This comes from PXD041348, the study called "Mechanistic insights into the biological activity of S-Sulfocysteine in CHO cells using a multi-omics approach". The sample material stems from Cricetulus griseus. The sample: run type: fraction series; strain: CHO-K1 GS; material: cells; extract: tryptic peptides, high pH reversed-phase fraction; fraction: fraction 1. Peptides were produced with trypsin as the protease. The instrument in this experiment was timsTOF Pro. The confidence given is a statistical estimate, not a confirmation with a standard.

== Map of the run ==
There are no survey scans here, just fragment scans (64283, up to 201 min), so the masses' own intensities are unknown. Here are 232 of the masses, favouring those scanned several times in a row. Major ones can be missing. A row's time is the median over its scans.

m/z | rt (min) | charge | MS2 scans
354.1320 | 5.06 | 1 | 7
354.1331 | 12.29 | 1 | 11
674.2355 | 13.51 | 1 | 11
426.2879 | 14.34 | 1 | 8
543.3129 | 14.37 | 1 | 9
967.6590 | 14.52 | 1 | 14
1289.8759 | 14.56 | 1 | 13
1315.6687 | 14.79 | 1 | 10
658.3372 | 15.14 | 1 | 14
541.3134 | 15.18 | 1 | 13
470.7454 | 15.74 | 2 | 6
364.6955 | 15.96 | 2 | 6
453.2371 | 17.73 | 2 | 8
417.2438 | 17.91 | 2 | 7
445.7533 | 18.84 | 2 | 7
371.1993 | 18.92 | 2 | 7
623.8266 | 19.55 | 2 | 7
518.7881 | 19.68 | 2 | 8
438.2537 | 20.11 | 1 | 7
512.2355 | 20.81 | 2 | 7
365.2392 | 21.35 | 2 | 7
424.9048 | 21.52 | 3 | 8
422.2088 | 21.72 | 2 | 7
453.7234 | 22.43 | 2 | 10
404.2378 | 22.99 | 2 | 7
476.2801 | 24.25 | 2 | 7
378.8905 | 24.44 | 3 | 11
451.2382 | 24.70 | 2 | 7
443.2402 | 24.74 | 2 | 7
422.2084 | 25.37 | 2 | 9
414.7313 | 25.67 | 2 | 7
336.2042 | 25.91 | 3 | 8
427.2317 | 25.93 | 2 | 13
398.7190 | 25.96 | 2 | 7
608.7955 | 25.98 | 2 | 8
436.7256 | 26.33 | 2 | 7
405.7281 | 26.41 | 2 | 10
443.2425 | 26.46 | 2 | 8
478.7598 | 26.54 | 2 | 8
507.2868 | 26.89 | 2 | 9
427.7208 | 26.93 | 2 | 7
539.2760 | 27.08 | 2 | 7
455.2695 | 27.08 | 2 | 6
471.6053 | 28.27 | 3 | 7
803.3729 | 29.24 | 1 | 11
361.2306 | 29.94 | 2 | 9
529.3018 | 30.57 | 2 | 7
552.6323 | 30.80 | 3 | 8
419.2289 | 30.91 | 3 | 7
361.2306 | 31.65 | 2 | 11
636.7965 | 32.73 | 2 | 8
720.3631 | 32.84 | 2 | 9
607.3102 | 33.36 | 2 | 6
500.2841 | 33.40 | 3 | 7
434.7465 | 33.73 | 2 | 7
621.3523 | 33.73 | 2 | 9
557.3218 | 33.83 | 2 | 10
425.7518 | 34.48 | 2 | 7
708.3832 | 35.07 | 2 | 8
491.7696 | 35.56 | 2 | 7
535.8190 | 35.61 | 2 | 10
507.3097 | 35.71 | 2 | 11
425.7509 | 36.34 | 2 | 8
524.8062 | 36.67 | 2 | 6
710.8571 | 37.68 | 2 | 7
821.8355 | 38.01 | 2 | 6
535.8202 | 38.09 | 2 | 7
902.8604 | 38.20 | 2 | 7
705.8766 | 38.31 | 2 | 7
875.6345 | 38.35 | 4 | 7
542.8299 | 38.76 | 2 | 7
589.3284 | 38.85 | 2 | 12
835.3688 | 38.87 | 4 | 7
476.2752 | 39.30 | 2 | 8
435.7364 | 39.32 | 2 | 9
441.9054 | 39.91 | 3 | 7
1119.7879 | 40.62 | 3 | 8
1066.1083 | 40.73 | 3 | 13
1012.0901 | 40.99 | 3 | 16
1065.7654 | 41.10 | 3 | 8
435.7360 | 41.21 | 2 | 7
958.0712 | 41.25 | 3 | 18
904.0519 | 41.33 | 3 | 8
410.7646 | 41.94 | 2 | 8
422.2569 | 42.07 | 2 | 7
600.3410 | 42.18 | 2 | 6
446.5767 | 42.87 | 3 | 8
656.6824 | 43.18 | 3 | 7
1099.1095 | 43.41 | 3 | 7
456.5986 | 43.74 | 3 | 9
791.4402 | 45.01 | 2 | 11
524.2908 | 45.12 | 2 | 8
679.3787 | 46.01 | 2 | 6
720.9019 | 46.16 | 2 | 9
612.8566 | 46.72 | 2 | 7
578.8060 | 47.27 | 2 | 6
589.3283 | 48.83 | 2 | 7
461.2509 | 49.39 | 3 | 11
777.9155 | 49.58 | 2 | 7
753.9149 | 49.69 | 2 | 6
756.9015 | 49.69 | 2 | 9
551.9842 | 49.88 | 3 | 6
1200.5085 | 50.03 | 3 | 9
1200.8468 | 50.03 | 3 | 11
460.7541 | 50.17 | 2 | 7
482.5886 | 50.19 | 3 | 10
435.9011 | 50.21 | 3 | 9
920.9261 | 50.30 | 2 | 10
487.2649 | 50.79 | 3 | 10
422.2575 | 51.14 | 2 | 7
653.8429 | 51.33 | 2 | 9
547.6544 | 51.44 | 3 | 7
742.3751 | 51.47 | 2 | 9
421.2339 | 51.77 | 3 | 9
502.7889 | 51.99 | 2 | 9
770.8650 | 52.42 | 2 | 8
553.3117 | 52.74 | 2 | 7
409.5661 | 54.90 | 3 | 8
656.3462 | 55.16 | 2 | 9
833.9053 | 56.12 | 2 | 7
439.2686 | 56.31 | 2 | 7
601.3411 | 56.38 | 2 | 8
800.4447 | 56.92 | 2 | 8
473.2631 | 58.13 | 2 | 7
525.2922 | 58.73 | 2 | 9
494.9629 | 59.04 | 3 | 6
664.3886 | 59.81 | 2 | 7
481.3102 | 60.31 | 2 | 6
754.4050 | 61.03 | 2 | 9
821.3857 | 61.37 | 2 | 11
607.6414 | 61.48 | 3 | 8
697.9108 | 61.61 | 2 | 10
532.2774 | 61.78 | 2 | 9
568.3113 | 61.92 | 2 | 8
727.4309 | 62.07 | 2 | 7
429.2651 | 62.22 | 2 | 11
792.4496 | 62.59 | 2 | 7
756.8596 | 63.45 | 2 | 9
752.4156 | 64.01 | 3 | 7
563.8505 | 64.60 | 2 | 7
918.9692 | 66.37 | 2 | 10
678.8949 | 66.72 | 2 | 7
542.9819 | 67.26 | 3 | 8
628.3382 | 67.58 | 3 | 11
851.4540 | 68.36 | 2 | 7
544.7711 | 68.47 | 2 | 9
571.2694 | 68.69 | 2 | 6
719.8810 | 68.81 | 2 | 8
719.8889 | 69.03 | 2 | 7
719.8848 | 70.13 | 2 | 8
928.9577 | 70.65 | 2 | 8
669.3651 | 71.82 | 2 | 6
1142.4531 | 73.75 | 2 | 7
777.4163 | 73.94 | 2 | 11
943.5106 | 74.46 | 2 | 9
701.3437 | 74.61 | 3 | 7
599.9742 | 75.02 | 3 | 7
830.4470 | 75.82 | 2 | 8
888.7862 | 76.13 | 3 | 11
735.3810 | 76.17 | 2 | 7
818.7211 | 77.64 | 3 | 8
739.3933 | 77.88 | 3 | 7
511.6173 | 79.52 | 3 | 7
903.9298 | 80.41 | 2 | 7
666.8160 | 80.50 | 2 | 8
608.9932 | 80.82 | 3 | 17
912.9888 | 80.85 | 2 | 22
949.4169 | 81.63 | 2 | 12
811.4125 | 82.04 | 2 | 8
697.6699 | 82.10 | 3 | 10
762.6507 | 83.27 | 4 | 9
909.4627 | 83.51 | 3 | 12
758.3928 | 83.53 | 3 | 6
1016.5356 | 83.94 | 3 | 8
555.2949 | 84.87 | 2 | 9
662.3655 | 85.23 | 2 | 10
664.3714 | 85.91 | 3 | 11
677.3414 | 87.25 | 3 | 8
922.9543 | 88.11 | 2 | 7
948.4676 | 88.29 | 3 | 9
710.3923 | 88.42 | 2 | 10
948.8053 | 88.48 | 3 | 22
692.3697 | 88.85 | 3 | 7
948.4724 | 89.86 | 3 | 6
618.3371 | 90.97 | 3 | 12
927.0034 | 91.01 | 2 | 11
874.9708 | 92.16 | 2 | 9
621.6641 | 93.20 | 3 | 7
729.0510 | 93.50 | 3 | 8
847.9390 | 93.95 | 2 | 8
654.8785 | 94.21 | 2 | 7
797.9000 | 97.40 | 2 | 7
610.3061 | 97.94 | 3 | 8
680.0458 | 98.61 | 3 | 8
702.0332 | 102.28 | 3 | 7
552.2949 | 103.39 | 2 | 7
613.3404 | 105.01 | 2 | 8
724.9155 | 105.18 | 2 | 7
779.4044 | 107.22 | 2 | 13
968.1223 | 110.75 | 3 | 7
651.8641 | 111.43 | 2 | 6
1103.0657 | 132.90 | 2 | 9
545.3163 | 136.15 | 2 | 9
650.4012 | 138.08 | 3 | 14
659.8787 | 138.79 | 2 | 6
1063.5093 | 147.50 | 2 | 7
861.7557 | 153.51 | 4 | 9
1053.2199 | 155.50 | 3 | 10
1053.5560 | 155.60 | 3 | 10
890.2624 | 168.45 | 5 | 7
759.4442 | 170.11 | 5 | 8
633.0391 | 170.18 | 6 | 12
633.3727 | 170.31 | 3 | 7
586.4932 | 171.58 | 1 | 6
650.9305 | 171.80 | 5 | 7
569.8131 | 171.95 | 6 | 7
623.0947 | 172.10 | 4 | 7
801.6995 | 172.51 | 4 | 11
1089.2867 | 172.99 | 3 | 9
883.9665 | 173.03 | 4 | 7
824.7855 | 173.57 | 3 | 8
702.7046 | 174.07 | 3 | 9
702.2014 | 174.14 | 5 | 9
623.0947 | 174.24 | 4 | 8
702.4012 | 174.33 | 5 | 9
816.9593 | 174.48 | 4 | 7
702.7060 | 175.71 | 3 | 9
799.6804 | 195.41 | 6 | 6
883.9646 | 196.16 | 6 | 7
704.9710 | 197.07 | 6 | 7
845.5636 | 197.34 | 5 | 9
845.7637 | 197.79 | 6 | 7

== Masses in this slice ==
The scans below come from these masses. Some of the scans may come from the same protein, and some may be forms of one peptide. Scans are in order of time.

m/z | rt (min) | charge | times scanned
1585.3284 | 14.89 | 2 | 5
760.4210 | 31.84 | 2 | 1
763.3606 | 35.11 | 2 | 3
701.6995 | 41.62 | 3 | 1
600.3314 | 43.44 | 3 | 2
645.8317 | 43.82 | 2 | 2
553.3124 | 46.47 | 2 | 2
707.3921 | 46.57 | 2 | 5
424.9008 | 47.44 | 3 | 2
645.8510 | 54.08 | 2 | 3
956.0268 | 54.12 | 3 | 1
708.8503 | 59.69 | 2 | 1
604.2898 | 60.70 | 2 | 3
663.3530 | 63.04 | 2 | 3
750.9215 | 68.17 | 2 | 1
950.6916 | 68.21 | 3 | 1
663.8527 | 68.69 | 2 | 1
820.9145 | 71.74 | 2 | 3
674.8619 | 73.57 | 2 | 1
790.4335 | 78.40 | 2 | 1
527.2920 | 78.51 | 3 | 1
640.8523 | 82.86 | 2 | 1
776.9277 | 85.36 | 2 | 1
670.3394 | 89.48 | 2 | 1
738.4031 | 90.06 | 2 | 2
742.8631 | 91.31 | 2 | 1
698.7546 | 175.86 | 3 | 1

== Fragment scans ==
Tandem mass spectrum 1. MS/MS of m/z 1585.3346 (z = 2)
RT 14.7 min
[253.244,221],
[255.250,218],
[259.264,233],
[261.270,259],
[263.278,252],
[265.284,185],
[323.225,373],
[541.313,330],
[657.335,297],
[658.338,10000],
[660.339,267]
Peak labels: no ion series assigned
Likeliest peptide: no confident match

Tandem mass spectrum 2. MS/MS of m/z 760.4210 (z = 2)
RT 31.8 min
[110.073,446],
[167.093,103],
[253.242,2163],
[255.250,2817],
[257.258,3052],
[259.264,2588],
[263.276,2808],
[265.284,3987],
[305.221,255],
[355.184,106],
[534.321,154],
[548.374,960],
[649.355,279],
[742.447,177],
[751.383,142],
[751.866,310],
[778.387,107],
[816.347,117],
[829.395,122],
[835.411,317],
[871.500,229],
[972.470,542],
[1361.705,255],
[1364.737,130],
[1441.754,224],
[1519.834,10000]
Peak labels: 110.07 immonium H, 534.32 b(2), 548.37 y(2), 649.36 b(3), 742.45 y(4), 778.39 b(4), 835.41 b(5), 871.50 y(5), 972.47 b(6), 1519.83 precursor
Likeliest peptide: (+304.21)-TQDEGHPK(+304.21)
Reliability: 90%

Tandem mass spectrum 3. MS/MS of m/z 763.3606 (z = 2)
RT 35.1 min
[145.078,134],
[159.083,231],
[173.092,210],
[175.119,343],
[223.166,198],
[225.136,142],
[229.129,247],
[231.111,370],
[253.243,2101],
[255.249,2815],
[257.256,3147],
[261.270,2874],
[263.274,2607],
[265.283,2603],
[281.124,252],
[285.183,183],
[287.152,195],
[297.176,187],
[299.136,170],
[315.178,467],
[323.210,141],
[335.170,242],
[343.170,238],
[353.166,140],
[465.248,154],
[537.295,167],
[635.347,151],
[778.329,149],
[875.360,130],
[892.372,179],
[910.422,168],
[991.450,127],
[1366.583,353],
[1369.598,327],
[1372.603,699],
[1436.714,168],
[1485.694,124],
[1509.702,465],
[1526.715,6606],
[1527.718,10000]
Peak labels: 175.12 y(1), 343.17 y(3)-NH3, 465.25 b(1), 635.35 b(3)
Likeliest peptide: (+304.21)-C(+57.02)AVNC(+57.02)AGEQGR
Reliability: 90%

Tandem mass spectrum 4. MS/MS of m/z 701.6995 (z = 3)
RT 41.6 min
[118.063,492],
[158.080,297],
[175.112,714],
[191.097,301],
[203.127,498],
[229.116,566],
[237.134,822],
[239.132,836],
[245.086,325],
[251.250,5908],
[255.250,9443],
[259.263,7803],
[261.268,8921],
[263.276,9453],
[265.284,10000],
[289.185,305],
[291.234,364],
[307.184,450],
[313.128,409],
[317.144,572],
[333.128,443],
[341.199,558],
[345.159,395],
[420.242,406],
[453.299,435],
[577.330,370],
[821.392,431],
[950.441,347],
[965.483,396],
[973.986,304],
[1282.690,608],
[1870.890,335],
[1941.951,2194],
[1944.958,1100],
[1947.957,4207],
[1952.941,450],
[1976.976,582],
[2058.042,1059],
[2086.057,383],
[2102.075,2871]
Peak labels: 420.24 b(1), 577.33 y(7)^2, 821.39 b(5), 950.44 b(6), 1282.69 y(8)
Likeliest peptide: (+304.21)-DNTADETQTTDK(+304.21)R
Reliability: 90%

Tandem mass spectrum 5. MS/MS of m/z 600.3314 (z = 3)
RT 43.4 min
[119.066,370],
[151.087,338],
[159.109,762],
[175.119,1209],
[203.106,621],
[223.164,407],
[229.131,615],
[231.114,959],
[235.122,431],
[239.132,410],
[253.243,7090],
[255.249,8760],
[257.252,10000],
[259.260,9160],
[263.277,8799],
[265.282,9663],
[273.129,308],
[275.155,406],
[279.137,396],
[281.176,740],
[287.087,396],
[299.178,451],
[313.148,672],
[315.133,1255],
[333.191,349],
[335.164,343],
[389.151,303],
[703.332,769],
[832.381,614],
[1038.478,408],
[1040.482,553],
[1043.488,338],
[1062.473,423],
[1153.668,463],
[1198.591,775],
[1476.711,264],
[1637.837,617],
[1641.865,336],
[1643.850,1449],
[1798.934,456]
Peak labels: 175.12 y(1), 703.33 y(6), 832.38 y(7), 1062.47 y(9), 1153.67 b(5)
Likeliest peptide: (+304.21)-K(+304.21)TEEGVQEDR
Reliability: 90%

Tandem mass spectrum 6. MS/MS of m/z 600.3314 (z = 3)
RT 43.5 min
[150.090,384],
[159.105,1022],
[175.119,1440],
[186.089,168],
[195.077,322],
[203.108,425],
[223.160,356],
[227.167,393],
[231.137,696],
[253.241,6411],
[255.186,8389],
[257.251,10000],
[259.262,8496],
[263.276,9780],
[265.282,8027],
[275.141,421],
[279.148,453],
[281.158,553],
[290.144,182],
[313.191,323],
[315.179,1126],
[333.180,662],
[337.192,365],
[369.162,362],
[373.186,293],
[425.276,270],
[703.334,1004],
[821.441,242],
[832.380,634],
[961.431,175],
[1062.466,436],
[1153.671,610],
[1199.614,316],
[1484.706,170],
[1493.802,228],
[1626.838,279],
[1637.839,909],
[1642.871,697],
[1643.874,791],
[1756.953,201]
Same precursor as scan 5 and at about the same time. Recurring here: scan 5's b(5), y(1), y(6), y(7) and y(9).
Peak labels: 175.12 y(1), 290.14 y(2), 703.33 y(6), 832.38 y(7), 961.43 y(8), 1062.47 y(9), 1153.67 b(5)
Likeliest peptide: (+304.21)-K(+304.21)TEEGVQEDR
Reliability: 90%

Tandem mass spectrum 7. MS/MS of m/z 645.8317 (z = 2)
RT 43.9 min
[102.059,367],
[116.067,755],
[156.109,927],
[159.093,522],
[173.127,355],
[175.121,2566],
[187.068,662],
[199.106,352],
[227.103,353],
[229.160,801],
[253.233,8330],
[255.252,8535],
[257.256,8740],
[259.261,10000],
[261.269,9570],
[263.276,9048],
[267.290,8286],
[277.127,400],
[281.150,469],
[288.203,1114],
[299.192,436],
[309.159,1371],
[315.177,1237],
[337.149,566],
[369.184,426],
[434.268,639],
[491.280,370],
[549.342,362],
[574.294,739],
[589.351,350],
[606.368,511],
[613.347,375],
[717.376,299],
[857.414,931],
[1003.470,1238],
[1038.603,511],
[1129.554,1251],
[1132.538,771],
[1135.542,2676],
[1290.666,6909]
Peak labels: 175.12 y(1), 288.20 y(2), 491.28 b(2), 574.29 y(5), 717.38 b(4), 857.41 y(8), 1003.47 b(7), 1290.67 precursor
Likeliest peptide: (+304.21)-EGPEGNDIR
Reliability: 90%

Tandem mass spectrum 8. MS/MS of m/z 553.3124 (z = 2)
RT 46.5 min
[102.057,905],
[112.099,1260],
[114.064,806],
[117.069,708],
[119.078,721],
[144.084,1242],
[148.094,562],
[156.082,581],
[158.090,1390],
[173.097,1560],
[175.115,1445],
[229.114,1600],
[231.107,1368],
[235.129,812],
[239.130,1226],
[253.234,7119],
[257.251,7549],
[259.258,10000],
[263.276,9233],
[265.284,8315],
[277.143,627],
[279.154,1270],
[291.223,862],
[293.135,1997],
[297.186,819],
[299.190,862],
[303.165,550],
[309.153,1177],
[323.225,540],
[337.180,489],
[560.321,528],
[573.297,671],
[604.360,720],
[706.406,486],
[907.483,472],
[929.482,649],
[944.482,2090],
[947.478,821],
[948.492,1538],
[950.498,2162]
Peak labels: 158.09 y(1)-NH3, 573.30 y(5), 604.36 b(3)
Likeliest peptide: (+304.21)-VEAETPR
Reliability: 90%

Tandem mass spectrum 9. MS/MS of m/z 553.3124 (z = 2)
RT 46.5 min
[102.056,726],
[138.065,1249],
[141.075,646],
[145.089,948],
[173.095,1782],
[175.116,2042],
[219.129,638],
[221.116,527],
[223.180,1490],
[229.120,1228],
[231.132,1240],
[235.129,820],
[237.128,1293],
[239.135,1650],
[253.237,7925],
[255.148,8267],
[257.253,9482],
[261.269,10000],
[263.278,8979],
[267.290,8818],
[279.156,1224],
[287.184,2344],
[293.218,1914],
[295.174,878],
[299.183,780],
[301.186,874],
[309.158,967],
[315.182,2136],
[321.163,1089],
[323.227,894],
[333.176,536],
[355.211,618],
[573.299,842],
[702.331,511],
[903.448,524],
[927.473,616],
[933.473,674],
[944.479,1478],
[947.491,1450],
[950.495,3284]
Peak labels: 102.06 immonium E, 175.12 y(1), 255.15 y(2)-NH3, 355.21 y(3)-H2O, 573.30 y(5), 702.33 y(6)
Likeliest peptide: (+304.21)-VEAETPR
Reliability: 90%

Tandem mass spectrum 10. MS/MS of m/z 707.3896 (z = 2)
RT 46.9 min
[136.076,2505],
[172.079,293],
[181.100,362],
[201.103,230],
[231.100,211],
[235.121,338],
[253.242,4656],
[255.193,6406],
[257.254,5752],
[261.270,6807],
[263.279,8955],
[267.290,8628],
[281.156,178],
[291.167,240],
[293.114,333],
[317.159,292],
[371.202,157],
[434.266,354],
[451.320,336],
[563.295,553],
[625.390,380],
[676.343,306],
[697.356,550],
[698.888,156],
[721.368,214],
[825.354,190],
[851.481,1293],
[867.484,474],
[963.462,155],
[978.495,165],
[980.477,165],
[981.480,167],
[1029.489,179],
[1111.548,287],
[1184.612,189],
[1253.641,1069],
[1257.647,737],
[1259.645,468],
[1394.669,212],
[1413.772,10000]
Peak labels: no ion series assigned
Likeliest peptide: none found

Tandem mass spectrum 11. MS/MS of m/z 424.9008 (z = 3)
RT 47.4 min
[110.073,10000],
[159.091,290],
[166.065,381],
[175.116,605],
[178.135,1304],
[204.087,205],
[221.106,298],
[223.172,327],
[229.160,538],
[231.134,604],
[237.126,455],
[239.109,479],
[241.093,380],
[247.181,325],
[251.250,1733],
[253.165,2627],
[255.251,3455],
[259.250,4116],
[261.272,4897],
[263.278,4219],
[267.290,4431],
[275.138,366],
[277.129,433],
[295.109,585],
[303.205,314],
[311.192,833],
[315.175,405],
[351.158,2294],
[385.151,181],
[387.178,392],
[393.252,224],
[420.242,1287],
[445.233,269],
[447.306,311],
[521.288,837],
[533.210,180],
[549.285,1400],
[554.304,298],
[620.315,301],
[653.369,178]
Peak labels: 110.07 immonium H, 175.12 y(1), 420.24 b(1), 521.29 a(2), 549.29 b(2), 554.30 y(4), 620.32 b(3), 653.37 y(5)
Likeliest peptide: (+304.21)-DEAVEHIR
Reliability: 95%

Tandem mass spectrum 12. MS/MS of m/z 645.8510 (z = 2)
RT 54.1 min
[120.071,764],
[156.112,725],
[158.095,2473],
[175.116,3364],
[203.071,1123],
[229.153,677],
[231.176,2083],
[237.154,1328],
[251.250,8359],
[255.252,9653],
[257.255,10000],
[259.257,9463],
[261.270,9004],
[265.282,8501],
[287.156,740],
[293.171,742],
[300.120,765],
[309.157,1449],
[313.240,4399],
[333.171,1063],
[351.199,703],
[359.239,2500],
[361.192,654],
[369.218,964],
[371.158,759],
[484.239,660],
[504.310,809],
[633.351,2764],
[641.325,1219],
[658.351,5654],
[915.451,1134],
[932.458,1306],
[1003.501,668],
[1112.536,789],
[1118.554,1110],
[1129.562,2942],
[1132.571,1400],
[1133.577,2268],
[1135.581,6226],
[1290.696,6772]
Peak labels: 175.12 y(1), 359.24 y(3), 504.31 b(3), 633.35 b(4), 641.33 y(6)-NH3, 658.35 y(6), 915.45 y(9), 932.46 b(7), 1003.50 b(8), 1290.70 precursor
Likeliest peptide: (+304.21)-AGAEPSDAIR
Reliability: 99%

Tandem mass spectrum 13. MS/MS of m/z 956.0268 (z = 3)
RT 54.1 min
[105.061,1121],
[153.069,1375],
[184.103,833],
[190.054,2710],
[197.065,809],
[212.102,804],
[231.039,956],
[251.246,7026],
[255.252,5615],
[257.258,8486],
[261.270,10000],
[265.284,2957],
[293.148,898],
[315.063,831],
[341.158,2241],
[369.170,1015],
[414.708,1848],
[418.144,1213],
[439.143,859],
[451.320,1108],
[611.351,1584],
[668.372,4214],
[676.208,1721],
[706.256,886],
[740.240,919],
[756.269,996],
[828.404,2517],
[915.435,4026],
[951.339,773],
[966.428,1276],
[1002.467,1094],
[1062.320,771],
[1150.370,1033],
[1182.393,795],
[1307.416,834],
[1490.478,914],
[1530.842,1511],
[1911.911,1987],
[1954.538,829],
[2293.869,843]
Peak labels: 190.05 b(1), 414.71 y(4)^2, 451.32 y(1), 611.35 y(2), 668.37 y(3), 676.21 b(5), 828.40 y(4), 915.44 y(5), 1002.47 y(6), 1150.37 b(10)-H2O
Likeliest peptide: (+42.01)-M(+15.99)DPNC(+57.02)SC(+57.02)STGSTC(+57.02)TC(+57.02)SSSC(+57.02)GC(+57.02)K(+304.21)
Reliability: 90%

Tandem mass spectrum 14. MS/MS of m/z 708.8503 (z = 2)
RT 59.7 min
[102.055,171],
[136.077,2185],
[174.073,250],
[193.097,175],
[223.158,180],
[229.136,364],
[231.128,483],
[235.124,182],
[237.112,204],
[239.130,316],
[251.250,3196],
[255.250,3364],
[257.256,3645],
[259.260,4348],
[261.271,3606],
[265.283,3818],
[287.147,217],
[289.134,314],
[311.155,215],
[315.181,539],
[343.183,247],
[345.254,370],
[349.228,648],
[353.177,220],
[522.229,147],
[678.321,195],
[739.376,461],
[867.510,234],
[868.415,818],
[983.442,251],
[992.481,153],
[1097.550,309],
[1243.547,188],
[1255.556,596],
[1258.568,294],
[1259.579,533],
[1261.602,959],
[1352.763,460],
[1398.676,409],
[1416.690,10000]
Peak labels: 102.06 immonium E, 136.08 immonium Y, 522.23 y(5)-NH3, 678.32 b(3), 739.38 y(7), 868.42 y(8), 983.44 y(9), 992.48 b(7), 1416.69 precursor
Likeliest peptide: (+304.21)-EDESLGGYSR
Reliability: 90%

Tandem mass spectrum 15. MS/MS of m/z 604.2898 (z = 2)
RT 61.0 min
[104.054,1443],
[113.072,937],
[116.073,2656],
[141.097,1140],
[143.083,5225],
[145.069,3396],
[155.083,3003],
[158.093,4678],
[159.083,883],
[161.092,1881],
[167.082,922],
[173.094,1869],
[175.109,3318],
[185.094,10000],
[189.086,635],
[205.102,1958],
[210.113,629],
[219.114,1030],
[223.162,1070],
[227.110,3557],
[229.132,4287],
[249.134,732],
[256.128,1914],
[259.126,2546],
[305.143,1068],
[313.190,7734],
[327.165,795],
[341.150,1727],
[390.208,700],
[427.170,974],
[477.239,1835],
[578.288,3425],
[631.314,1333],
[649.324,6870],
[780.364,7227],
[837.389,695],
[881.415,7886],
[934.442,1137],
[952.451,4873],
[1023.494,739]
Peak labels: 104.05 immonium M, 158.09 y(1)-NH3, 161.09 internal TS-CO, 167.08 b(2)-H2O, 185.09 b(2), 189.09 internal TS, 229.13 y(2)-NH3, 256.13 b(3), 327.17 b(4), 390.21 y(4), 477.24 y(5), 578.29 y(6), 631.31 y(7)-H2O, 649.32 y(7), 780.36 y(8), 881.42 y(9), 934.44 y(10)-H2O, 952.45 y(10), 1023.49 y(11)
Likeliest peptide: (+42.01)-AAAATMATSGSAR
Reliability: 99%

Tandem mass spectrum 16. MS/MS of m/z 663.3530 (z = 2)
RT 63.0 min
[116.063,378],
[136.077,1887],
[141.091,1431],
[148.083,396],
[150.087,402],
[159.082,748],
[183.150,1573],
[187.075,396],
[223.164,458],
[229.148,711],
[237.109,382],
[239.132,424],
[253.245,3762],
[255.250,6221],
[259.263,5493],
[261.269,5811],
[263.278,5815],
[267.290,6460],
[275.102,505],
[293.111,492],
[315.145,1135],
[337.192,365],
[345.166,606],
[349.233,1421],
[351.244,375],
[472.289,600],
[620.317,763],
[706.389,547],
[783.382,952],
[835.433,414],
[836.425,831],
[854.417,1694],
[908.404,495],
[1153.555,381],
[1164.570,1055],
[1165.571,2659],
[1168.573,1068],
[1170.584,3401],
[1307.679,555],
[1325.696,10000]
Peak labels: 136.08 immonium Y, 472.29 y(4), 620.32 b(3), 706.39 y(6), 783.38 b(4), 835.43 y(7), 836.43 b(5)-H2O, 854.42 b(5), 1325.70 precursor
Likeliest peptide: (+304.21)-GEEYAPISR
Reliability: 90%

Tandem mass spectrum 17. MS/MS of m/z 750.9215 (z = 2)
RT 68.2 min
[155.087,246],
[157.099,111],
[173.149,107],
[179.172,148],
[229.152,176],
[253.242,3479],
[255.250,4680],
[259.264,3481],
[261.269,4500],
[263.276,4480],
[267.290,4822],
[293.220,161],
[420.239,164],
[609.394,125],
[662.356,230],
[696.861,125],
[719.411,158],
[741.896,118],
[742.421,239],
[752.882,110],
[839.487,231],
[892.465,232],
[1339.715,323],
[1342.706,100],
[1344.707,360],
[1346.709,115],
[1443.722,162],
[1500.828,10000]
Peak labels: 609.39 y(3), 742.42 precursor-NH3^2, 839.49 y(5), 892.47 b(5)
Likeliest peptide: (+304.21)-DLETEGTK(+304.21)
Reliability: 90%

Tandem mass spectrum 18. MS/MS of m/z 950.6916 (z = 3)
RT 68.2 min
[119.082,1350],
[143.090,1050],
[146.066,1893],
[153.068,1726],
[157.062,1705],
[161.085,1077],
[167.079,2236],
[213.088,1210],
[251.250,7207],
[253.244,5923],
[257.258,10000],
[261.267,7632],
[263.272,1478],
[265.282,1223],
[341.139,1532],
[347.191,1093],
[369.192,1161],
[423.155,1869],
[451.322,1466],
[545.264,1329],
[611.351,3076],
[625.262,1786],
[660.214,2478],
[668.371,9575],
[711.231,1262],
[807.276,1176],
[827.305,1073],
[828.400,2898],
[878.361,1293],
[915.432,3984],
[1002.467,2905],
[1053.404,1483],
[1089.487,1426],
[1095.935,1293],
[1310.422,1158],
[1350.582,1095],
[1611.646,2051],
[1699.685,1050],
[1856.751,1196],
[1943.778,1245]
Against scan 13, the neutral mass is about 16.01 Da lighter. Shared peaks include that scan's y(1), y(2), y(3), y(4), y(5) and y(6). Shifted by that mass: scan 13's b(5) to 660.21.
Peak labels: 146.07 a(1), 213.09 internal DP, 451.32 y(1), 611.35 y(2), 625.26 y(8)^2, 660.21 b(5), 668.37 y(3), 828.40 y(4), 878.36 y(13)^2, 915.43 y(5), 1002.47 y(6), 1089.49 y(7), 1095.94 y(17)^2, 1350.58 y(9), 1611.65 y(11), 1856.75 y(14), 1943.78 y(15)
Likeliest peptide: (+42.01)-MDPNC(+57.02)SC(+57.02)STGSTC(+57.02)TC(+57.02)SSSC(+57.02)GC(+57.02)K(+304.21)
Reliability: 99%

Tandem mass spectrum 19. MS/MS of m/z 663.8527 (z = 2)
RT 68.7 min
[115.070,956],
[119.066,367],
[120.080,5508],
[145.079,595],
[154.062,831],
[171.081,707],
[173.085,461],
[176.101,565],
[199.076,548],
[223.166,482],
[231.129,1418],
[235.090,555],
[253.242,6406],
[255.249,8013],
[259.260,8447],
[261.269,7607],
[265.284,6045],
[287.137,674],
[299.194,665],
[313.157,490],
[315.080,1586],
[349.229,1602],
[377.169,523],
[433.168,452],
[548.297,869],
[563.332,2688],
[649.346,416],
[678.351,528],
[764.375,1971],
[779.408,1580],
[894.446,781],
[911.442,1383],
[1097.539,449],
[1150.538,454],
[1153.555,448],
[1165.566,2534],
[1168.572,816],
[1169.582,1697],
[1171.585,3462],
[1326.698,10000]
Peak labels: 120.08 immonium F, 548.30 b(2), 563.33 y(4), 649.35 b(3), 678.35 y(5), 764.38 b(4), 779.41 y(6), 894.45 y(7), 911.44 b(5), 1326.70 precursor
Likeliest peptide: (+304.21)-QDTDFIQR
Reliability: 99%

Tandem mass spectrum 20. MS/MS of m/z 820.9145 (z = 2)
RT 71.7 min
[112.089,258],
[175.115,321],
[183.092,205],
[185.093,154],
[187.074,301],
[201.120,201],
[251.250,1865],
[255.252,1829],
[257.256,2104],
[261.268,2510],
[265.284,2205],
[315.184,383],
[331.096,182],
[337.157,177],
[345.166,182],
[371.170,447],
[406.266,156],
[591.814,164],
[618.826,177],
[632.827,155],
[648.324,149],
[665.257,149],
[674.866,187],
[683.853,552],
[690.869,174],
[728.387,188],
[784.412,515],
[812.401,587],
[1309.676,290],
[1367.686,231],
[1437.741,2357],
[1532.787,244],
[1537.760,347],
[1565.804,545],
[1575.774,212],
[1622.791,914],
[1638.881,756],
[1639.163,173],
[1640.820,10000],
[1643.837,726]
Peak labels: 187.07 y(2)-NH3, 683.85 b(10)^2, 812.40 precursor-NH3^2, 1309.68 b(9), 1437.74 b(11), 1565.80 b(12), 1640.82 precursor
Likeliest peptide: (+304.21)-RLSEMASETGAQG
Reliability: 90%

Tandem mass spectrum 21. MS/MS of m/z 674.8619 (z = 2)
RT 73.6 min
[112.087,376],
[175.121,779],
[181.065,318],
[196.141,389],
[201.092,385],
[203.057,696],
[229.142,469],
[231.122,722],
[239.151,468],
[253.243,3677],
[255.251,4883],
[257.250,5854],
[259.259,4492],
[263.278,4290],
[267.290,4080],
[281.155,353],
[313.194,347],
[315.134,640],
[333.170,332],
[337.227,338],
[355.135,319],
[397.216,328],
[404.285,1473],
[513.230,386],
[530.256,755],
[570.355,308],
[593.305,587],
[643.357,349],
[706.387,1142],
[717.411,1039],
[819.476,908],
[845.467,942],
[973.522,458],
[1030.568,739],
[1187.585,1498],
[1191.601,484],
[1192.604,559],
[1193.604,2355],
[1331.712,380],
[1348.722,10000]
Peak labels: 112.09 immonium R-NH3, 175.12 y(1), 513.23 y(4)-NH3, 530.26 y(4), 593.31 b(2), 706.39 b(3), 819.48 b(4), 1348.72 precursor
Likeliest peptide: (+304.21)-C(+57.02)QILPEER
Reliability: 90%

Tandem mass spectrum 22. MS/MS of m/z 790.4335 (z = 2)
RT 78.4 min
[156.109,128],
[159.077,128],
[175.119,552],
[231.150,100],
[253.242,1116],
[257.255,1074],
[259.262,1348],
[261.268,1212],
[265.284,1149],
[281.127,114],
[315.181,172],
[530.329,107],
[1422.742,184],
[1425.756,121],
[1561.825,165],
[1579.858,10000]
Peak labels: 175.12 y(1), 530.33 y(4), 1579.86 precursor
Likeliest peptide: (+304.21)-AATGSAGTEELLR
Reliability: 60%

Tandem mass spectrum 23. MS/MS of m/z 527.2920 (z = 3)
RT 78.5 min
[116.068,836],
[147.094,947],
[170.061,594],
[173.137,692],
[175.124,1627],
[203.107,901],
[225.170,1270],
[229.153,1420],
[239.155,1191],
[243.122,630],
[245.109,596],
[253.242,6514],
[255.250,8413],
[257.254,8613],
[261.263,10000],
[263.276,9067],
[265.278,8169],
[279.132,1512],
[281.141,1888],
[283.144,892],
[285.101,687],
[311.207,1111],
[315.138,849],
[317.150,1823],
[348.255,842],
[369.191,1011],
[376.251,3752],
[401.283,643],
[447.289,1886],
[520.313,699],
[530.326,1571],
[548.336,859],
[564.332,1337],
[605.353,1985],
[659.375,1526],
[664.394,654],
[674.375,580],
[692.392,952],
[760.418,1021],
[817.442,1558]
Peak labels: 348.26 a(1), 376.25 b(1), 401.28 y(3), 447.29 b(2), 530.33 y(4), 548.34 b(3), 605.35 b(4), 659.38 y(5), 664.39 a(5), 674.38 b(5)-H2O, 692.39 b(5), 760.42 y(6), 817.44 y(7)
Likeliest peptide: (+304.21)-AATGSAGTEELLR
Reliability: 99%

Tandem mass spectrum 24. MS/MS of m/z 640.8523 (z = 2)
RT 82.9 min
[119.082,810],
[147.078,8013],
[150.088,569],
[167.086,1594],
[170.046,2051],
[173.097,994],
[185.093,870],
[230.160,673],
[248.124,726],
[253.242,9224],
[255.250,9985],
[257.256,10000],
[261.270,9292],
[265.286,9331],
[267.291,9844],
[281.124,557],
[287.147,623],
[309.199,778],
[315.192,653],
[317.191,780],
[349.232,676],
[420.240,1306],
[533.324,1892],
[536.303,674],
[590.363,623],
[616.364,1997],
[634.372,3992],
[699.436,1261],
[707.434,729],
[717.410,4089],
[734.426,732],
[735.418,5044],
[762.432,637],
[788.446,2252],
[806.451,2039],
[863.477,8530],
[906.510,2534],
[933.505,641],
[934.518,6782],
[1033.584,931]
Peak labels: 147.08 y(1), 248.12 y(2), 420.24 b(1), 533.32 b(2), 616.36 b(3)-H2O, 634.37 b(3), 717.41 b(4)-H2O, 735.42 b(4), 788.45 b(5)-H2O, 806.45 b(5), 863.48 b(6), 934.52 b(7), 1033.58 b(8)
Likeliest peptide: (+304.21)-DLTTAGAVTQ
Reliability: 99%

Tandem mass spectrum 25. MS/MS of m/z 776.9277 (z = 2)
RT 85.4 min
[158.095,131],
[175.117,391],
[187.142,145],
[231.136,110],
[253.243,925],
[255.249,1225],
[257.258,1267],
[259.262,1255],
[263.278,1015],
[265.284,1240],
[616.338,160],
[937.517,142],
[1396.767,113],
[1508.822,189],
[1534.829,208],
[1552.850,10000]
Peak labels: 158.10 y(1)-NH3, 175.12 y(1), 616.34 y(5), 937.52 b(6), 1552.85 precursor
Likeliest peptide: (+304.21)-STTTLEQEIAR
Reliability: 60%

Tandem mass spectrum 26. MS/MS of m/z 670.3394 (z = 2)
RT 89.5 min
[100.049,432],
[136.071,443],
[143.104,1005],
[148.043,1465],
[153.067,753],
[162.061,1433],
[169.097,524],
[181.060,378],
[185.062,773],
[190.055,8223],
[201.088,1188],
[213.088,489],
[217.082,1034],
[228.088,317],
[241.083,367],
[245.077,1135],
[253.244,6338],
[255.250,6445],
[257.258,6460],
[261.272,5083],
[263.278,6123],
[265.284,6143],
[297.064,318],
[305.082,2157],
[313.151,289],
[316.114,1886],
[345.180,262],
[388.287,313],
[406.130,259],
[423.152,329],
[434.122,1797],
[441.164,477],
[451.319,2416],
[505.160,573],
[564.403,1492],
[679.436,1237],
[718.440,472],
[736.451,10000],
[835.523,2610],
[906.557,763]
Peak labels: 162.06 a(1), 190.06 b(1), 241.08 b(2)-CH4SO, 305.08 b(2), 316.11 internal DEA, 406.13 a(3), 434.12 b(3), 441.16 b(4)-CH4SO, 451.32 y(1), 505.16 b(4), 564.40 y(2), 679.44 y(3), 718.44 y(4)-H2O, 736.45 y(4), 835.52 y(5), 906.56 y(6)
Likeliest peptide: (+42.01)-M(+15.99)DEAVGDLK(+304.21)
Reliability: 99%

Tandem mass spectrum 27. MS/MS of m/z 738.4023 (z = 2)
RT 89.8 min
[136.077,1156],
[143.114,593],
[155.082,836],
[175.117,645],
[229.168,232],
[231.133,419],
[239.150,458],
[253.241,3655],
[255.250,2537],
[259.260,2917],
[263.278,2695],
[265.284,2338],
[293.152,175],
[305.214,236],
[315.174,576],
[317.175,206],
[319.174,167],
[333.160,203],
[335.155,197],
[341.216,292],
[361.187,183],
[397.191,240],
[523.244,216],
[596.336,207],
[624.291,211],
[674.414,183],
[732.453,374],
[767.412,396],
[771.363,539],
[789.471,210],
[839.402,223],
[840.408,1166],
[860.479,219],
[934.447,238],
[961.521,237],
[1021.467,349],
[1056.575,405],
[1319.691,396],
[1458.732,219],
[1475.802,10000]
Peak labels: 175.12 y(1), 305.21 whole tag, 1056.58 y(10), 1475.80 precursor
Likeliest peptide: (+304.21)-DGLVTPGLEDR
Reliability: 60%

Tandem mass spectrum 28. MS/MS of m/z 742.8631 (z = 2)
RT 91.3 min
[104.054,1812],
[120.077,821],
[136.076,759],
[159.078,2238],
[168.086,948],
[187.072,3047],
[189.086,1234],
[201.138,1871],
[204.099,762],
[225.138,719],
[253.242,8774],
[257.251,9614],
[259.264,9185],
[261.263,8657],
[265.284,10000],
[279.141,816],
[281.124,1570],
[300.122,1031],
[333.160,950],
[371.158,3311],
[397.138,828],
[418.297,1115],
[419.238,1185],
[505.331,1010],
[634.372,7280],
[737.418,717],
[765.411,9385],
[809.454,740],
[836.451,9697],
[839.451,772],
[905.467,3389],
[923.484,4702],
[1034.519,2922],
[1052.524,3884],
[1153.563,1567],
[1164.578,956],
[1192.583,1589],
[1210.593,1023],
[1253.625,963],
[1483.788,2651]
Peak labels: 104.05 immonium M, 159.08 internal AS, 187.07 y(2)-NH3, 204.10 y(2), 418.30 b(1), 505.33 b(2), 634.37 b(3), 737.42 a(4), 765.41 b(4), 836.45 b(5), 905.47 b(6)-H2O, 923.48 b(6), 1034.52 b(7)-H2O, 1052.52 b(7), 1153.56 b(8), 1192.58 b(9)-H2O, 1210.59 b(9)
Likeliest peptide: (+304.21)-LSEMASETGAQG
Reliability: 99%

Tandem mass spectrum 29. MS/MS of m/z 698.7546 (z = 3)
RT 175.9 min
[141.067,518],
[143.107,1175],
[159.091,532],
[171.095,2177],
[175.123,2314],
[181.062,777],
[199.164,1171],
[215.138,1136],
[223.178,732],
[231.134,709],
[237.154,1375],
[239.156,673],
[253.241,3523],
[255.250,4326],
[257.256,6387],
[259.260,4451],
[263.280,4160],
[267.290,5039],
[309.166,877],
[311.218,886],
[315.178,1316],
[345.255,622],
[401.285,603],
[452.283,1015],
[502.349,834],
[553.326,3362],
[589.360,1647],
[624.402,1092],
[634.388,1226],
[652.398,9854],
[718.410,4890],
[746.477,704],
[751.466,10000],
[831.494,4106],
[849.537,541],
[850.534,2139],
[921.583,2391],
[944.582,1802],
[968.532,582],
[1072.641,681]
Peak labels: 215.14 internal TL, 401.29 y(3), 452.28 b(1), 553.33 b(2), 589.36 y(5), 624.40 a(3), 634.39 b(3)-H2O, 652.40 b(3), 718.41 y(6), 751.47 b(4), 831.49 y(7), 850.53 b(5), 921.58 b(6), 944.58 y(8), 1072.64 y(9)
Likeliest peptide: (+304.21)-FTVVVATQLLESTLLR
Reliability: 99%

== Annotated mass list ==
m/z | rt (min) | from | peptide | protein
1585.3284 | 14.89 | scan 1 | not assigned | -
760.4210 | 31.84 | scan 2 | (+304.21)-TQDEGHPK(+304.21) | Fkbp7
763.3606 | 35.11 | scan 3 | (+304.21)-C(+57.02)AVNC(+57.02)AGEQGR | Tbce
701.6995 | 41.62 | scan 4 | (+304.21)-DNTADETQTTDK(+304.21)R | Podoplanin (A0A061IDS1)
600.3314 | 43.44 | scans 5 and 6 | (+304.21)-K(+304.21)TEEGVQEDR | Ndufaf1
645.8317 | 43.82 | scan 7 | (+304.21)-EGPEGNDIR | AMP deaminase (A0A061IID6)
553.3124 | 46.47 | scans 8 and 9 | (+304.21)-VEAETPR | Mical1
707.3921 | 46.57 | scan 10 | not assigned | -
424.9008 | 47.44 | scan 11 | (+304.21)-DEAVEHIR | Ndufaf1
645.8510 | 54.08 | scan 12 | (+304.21)-AGAEPSDAIR | Trip13
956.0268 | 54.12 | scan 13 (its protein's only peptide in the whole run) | (+42.01)-M(+15.99)DPNC(+57.02)SC(+57.02)STGSTC(+57.02)TC(+57.02)SSSC(+57.02)GC(+57.02)K(+304.21) | MT1 (rests on one peptide)
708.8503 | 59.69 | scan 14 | (+304.21)-EDESLGGYSR | Dnajc17
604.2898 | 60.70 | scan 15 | (+42.01)-AAAATMATSGSAR | Eif4a3
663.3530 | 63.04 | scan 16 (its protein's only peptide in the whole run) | (+304.21)-GEEYAPISR | Idua (rests on one peptide)
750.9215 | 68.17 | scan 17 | (+304.21)-DLETEGTK(+304.21) | Mical1
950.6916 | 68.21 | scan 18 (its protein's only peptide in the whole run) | (+42.01)-MDPNC(+57.02)SC(+57.02)STGSTC(+57.02)TC(+57.02)SSSC(+57.02)GC(+57.02)K(+304.21) | MT1 (rests on one peptide)
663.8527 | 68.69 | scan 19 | (+304.21)-QDTDFIQR | Ndufaf1
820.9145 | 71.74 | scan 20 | (+304.21)-RLSEMASETGAQG | Mical1
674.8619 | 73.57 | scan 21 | (+304.21)-C(+57.02)QILPEER | Tbce
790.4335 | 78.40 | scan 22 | (+304.21)-AATGSAGTEELLR (uncertain) | Mical1, if the peptide is right
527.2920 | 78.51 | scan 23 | (+304.21)-AATGSAGTEELLR | Mical1
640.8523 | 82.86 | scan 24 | (+304.21)-DLTTAGAVTQ | 60S ribosomal protein L18a (A0A061IJV0)
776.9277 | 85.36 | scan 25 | (+304.21)-STTTLEQEIAR (uncertain) | Dnajc17, if the peptide is right
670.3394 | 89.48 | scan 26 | (+42.01)-M(+15.99)DEAVGDLK(+304.21) | Trip13
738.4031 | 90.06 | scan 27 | (+304.21)-DGLVTPGLEDR (uncertain) | Podoplanin (A0A061IDS1), if the peptide is right
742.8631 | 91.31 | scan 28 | (+304.21)-LSEMASETGAQG | Mical1
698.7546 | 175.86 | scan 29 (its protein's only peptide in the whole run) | (+304.21)-FTVVVATQLLESTLLR | Nae1 (rests on one peptide)

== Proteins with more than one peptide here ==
- Scans 3 and 21: 2 peptides of Tubulin-specific chaperone E (Tbce, A0A8C2MZP0). These scans cover residues 137-147 and 368-375 of its 524 residues.
- Scans 5, 6, 11 and 19: 3 peptides of Complex I intermediate-associated protein 30, mitochondrial (Ndufaf1, G3H103). These scans cover residues 55-64, 89-96 and 226-233 of its 329 residues.
- Scans 8, 9, 17, 20, 23 and 28: 5 peptides of [F-actin]-monooxygenase MICAL1 (Mical1, A0A9J7JDS3). These scans cover residues 503-515, 649-655, 931-938 and 1042-1054 of its 1054 residues. Scan 22 may belong here too.
- Scans 12 and 26: 2 peptides of Pachytene checkpoint protein 2 homolog (Trip13, A0A8C2LH85). These scans cover residues 1-9 and 266-275 of its 432 residues.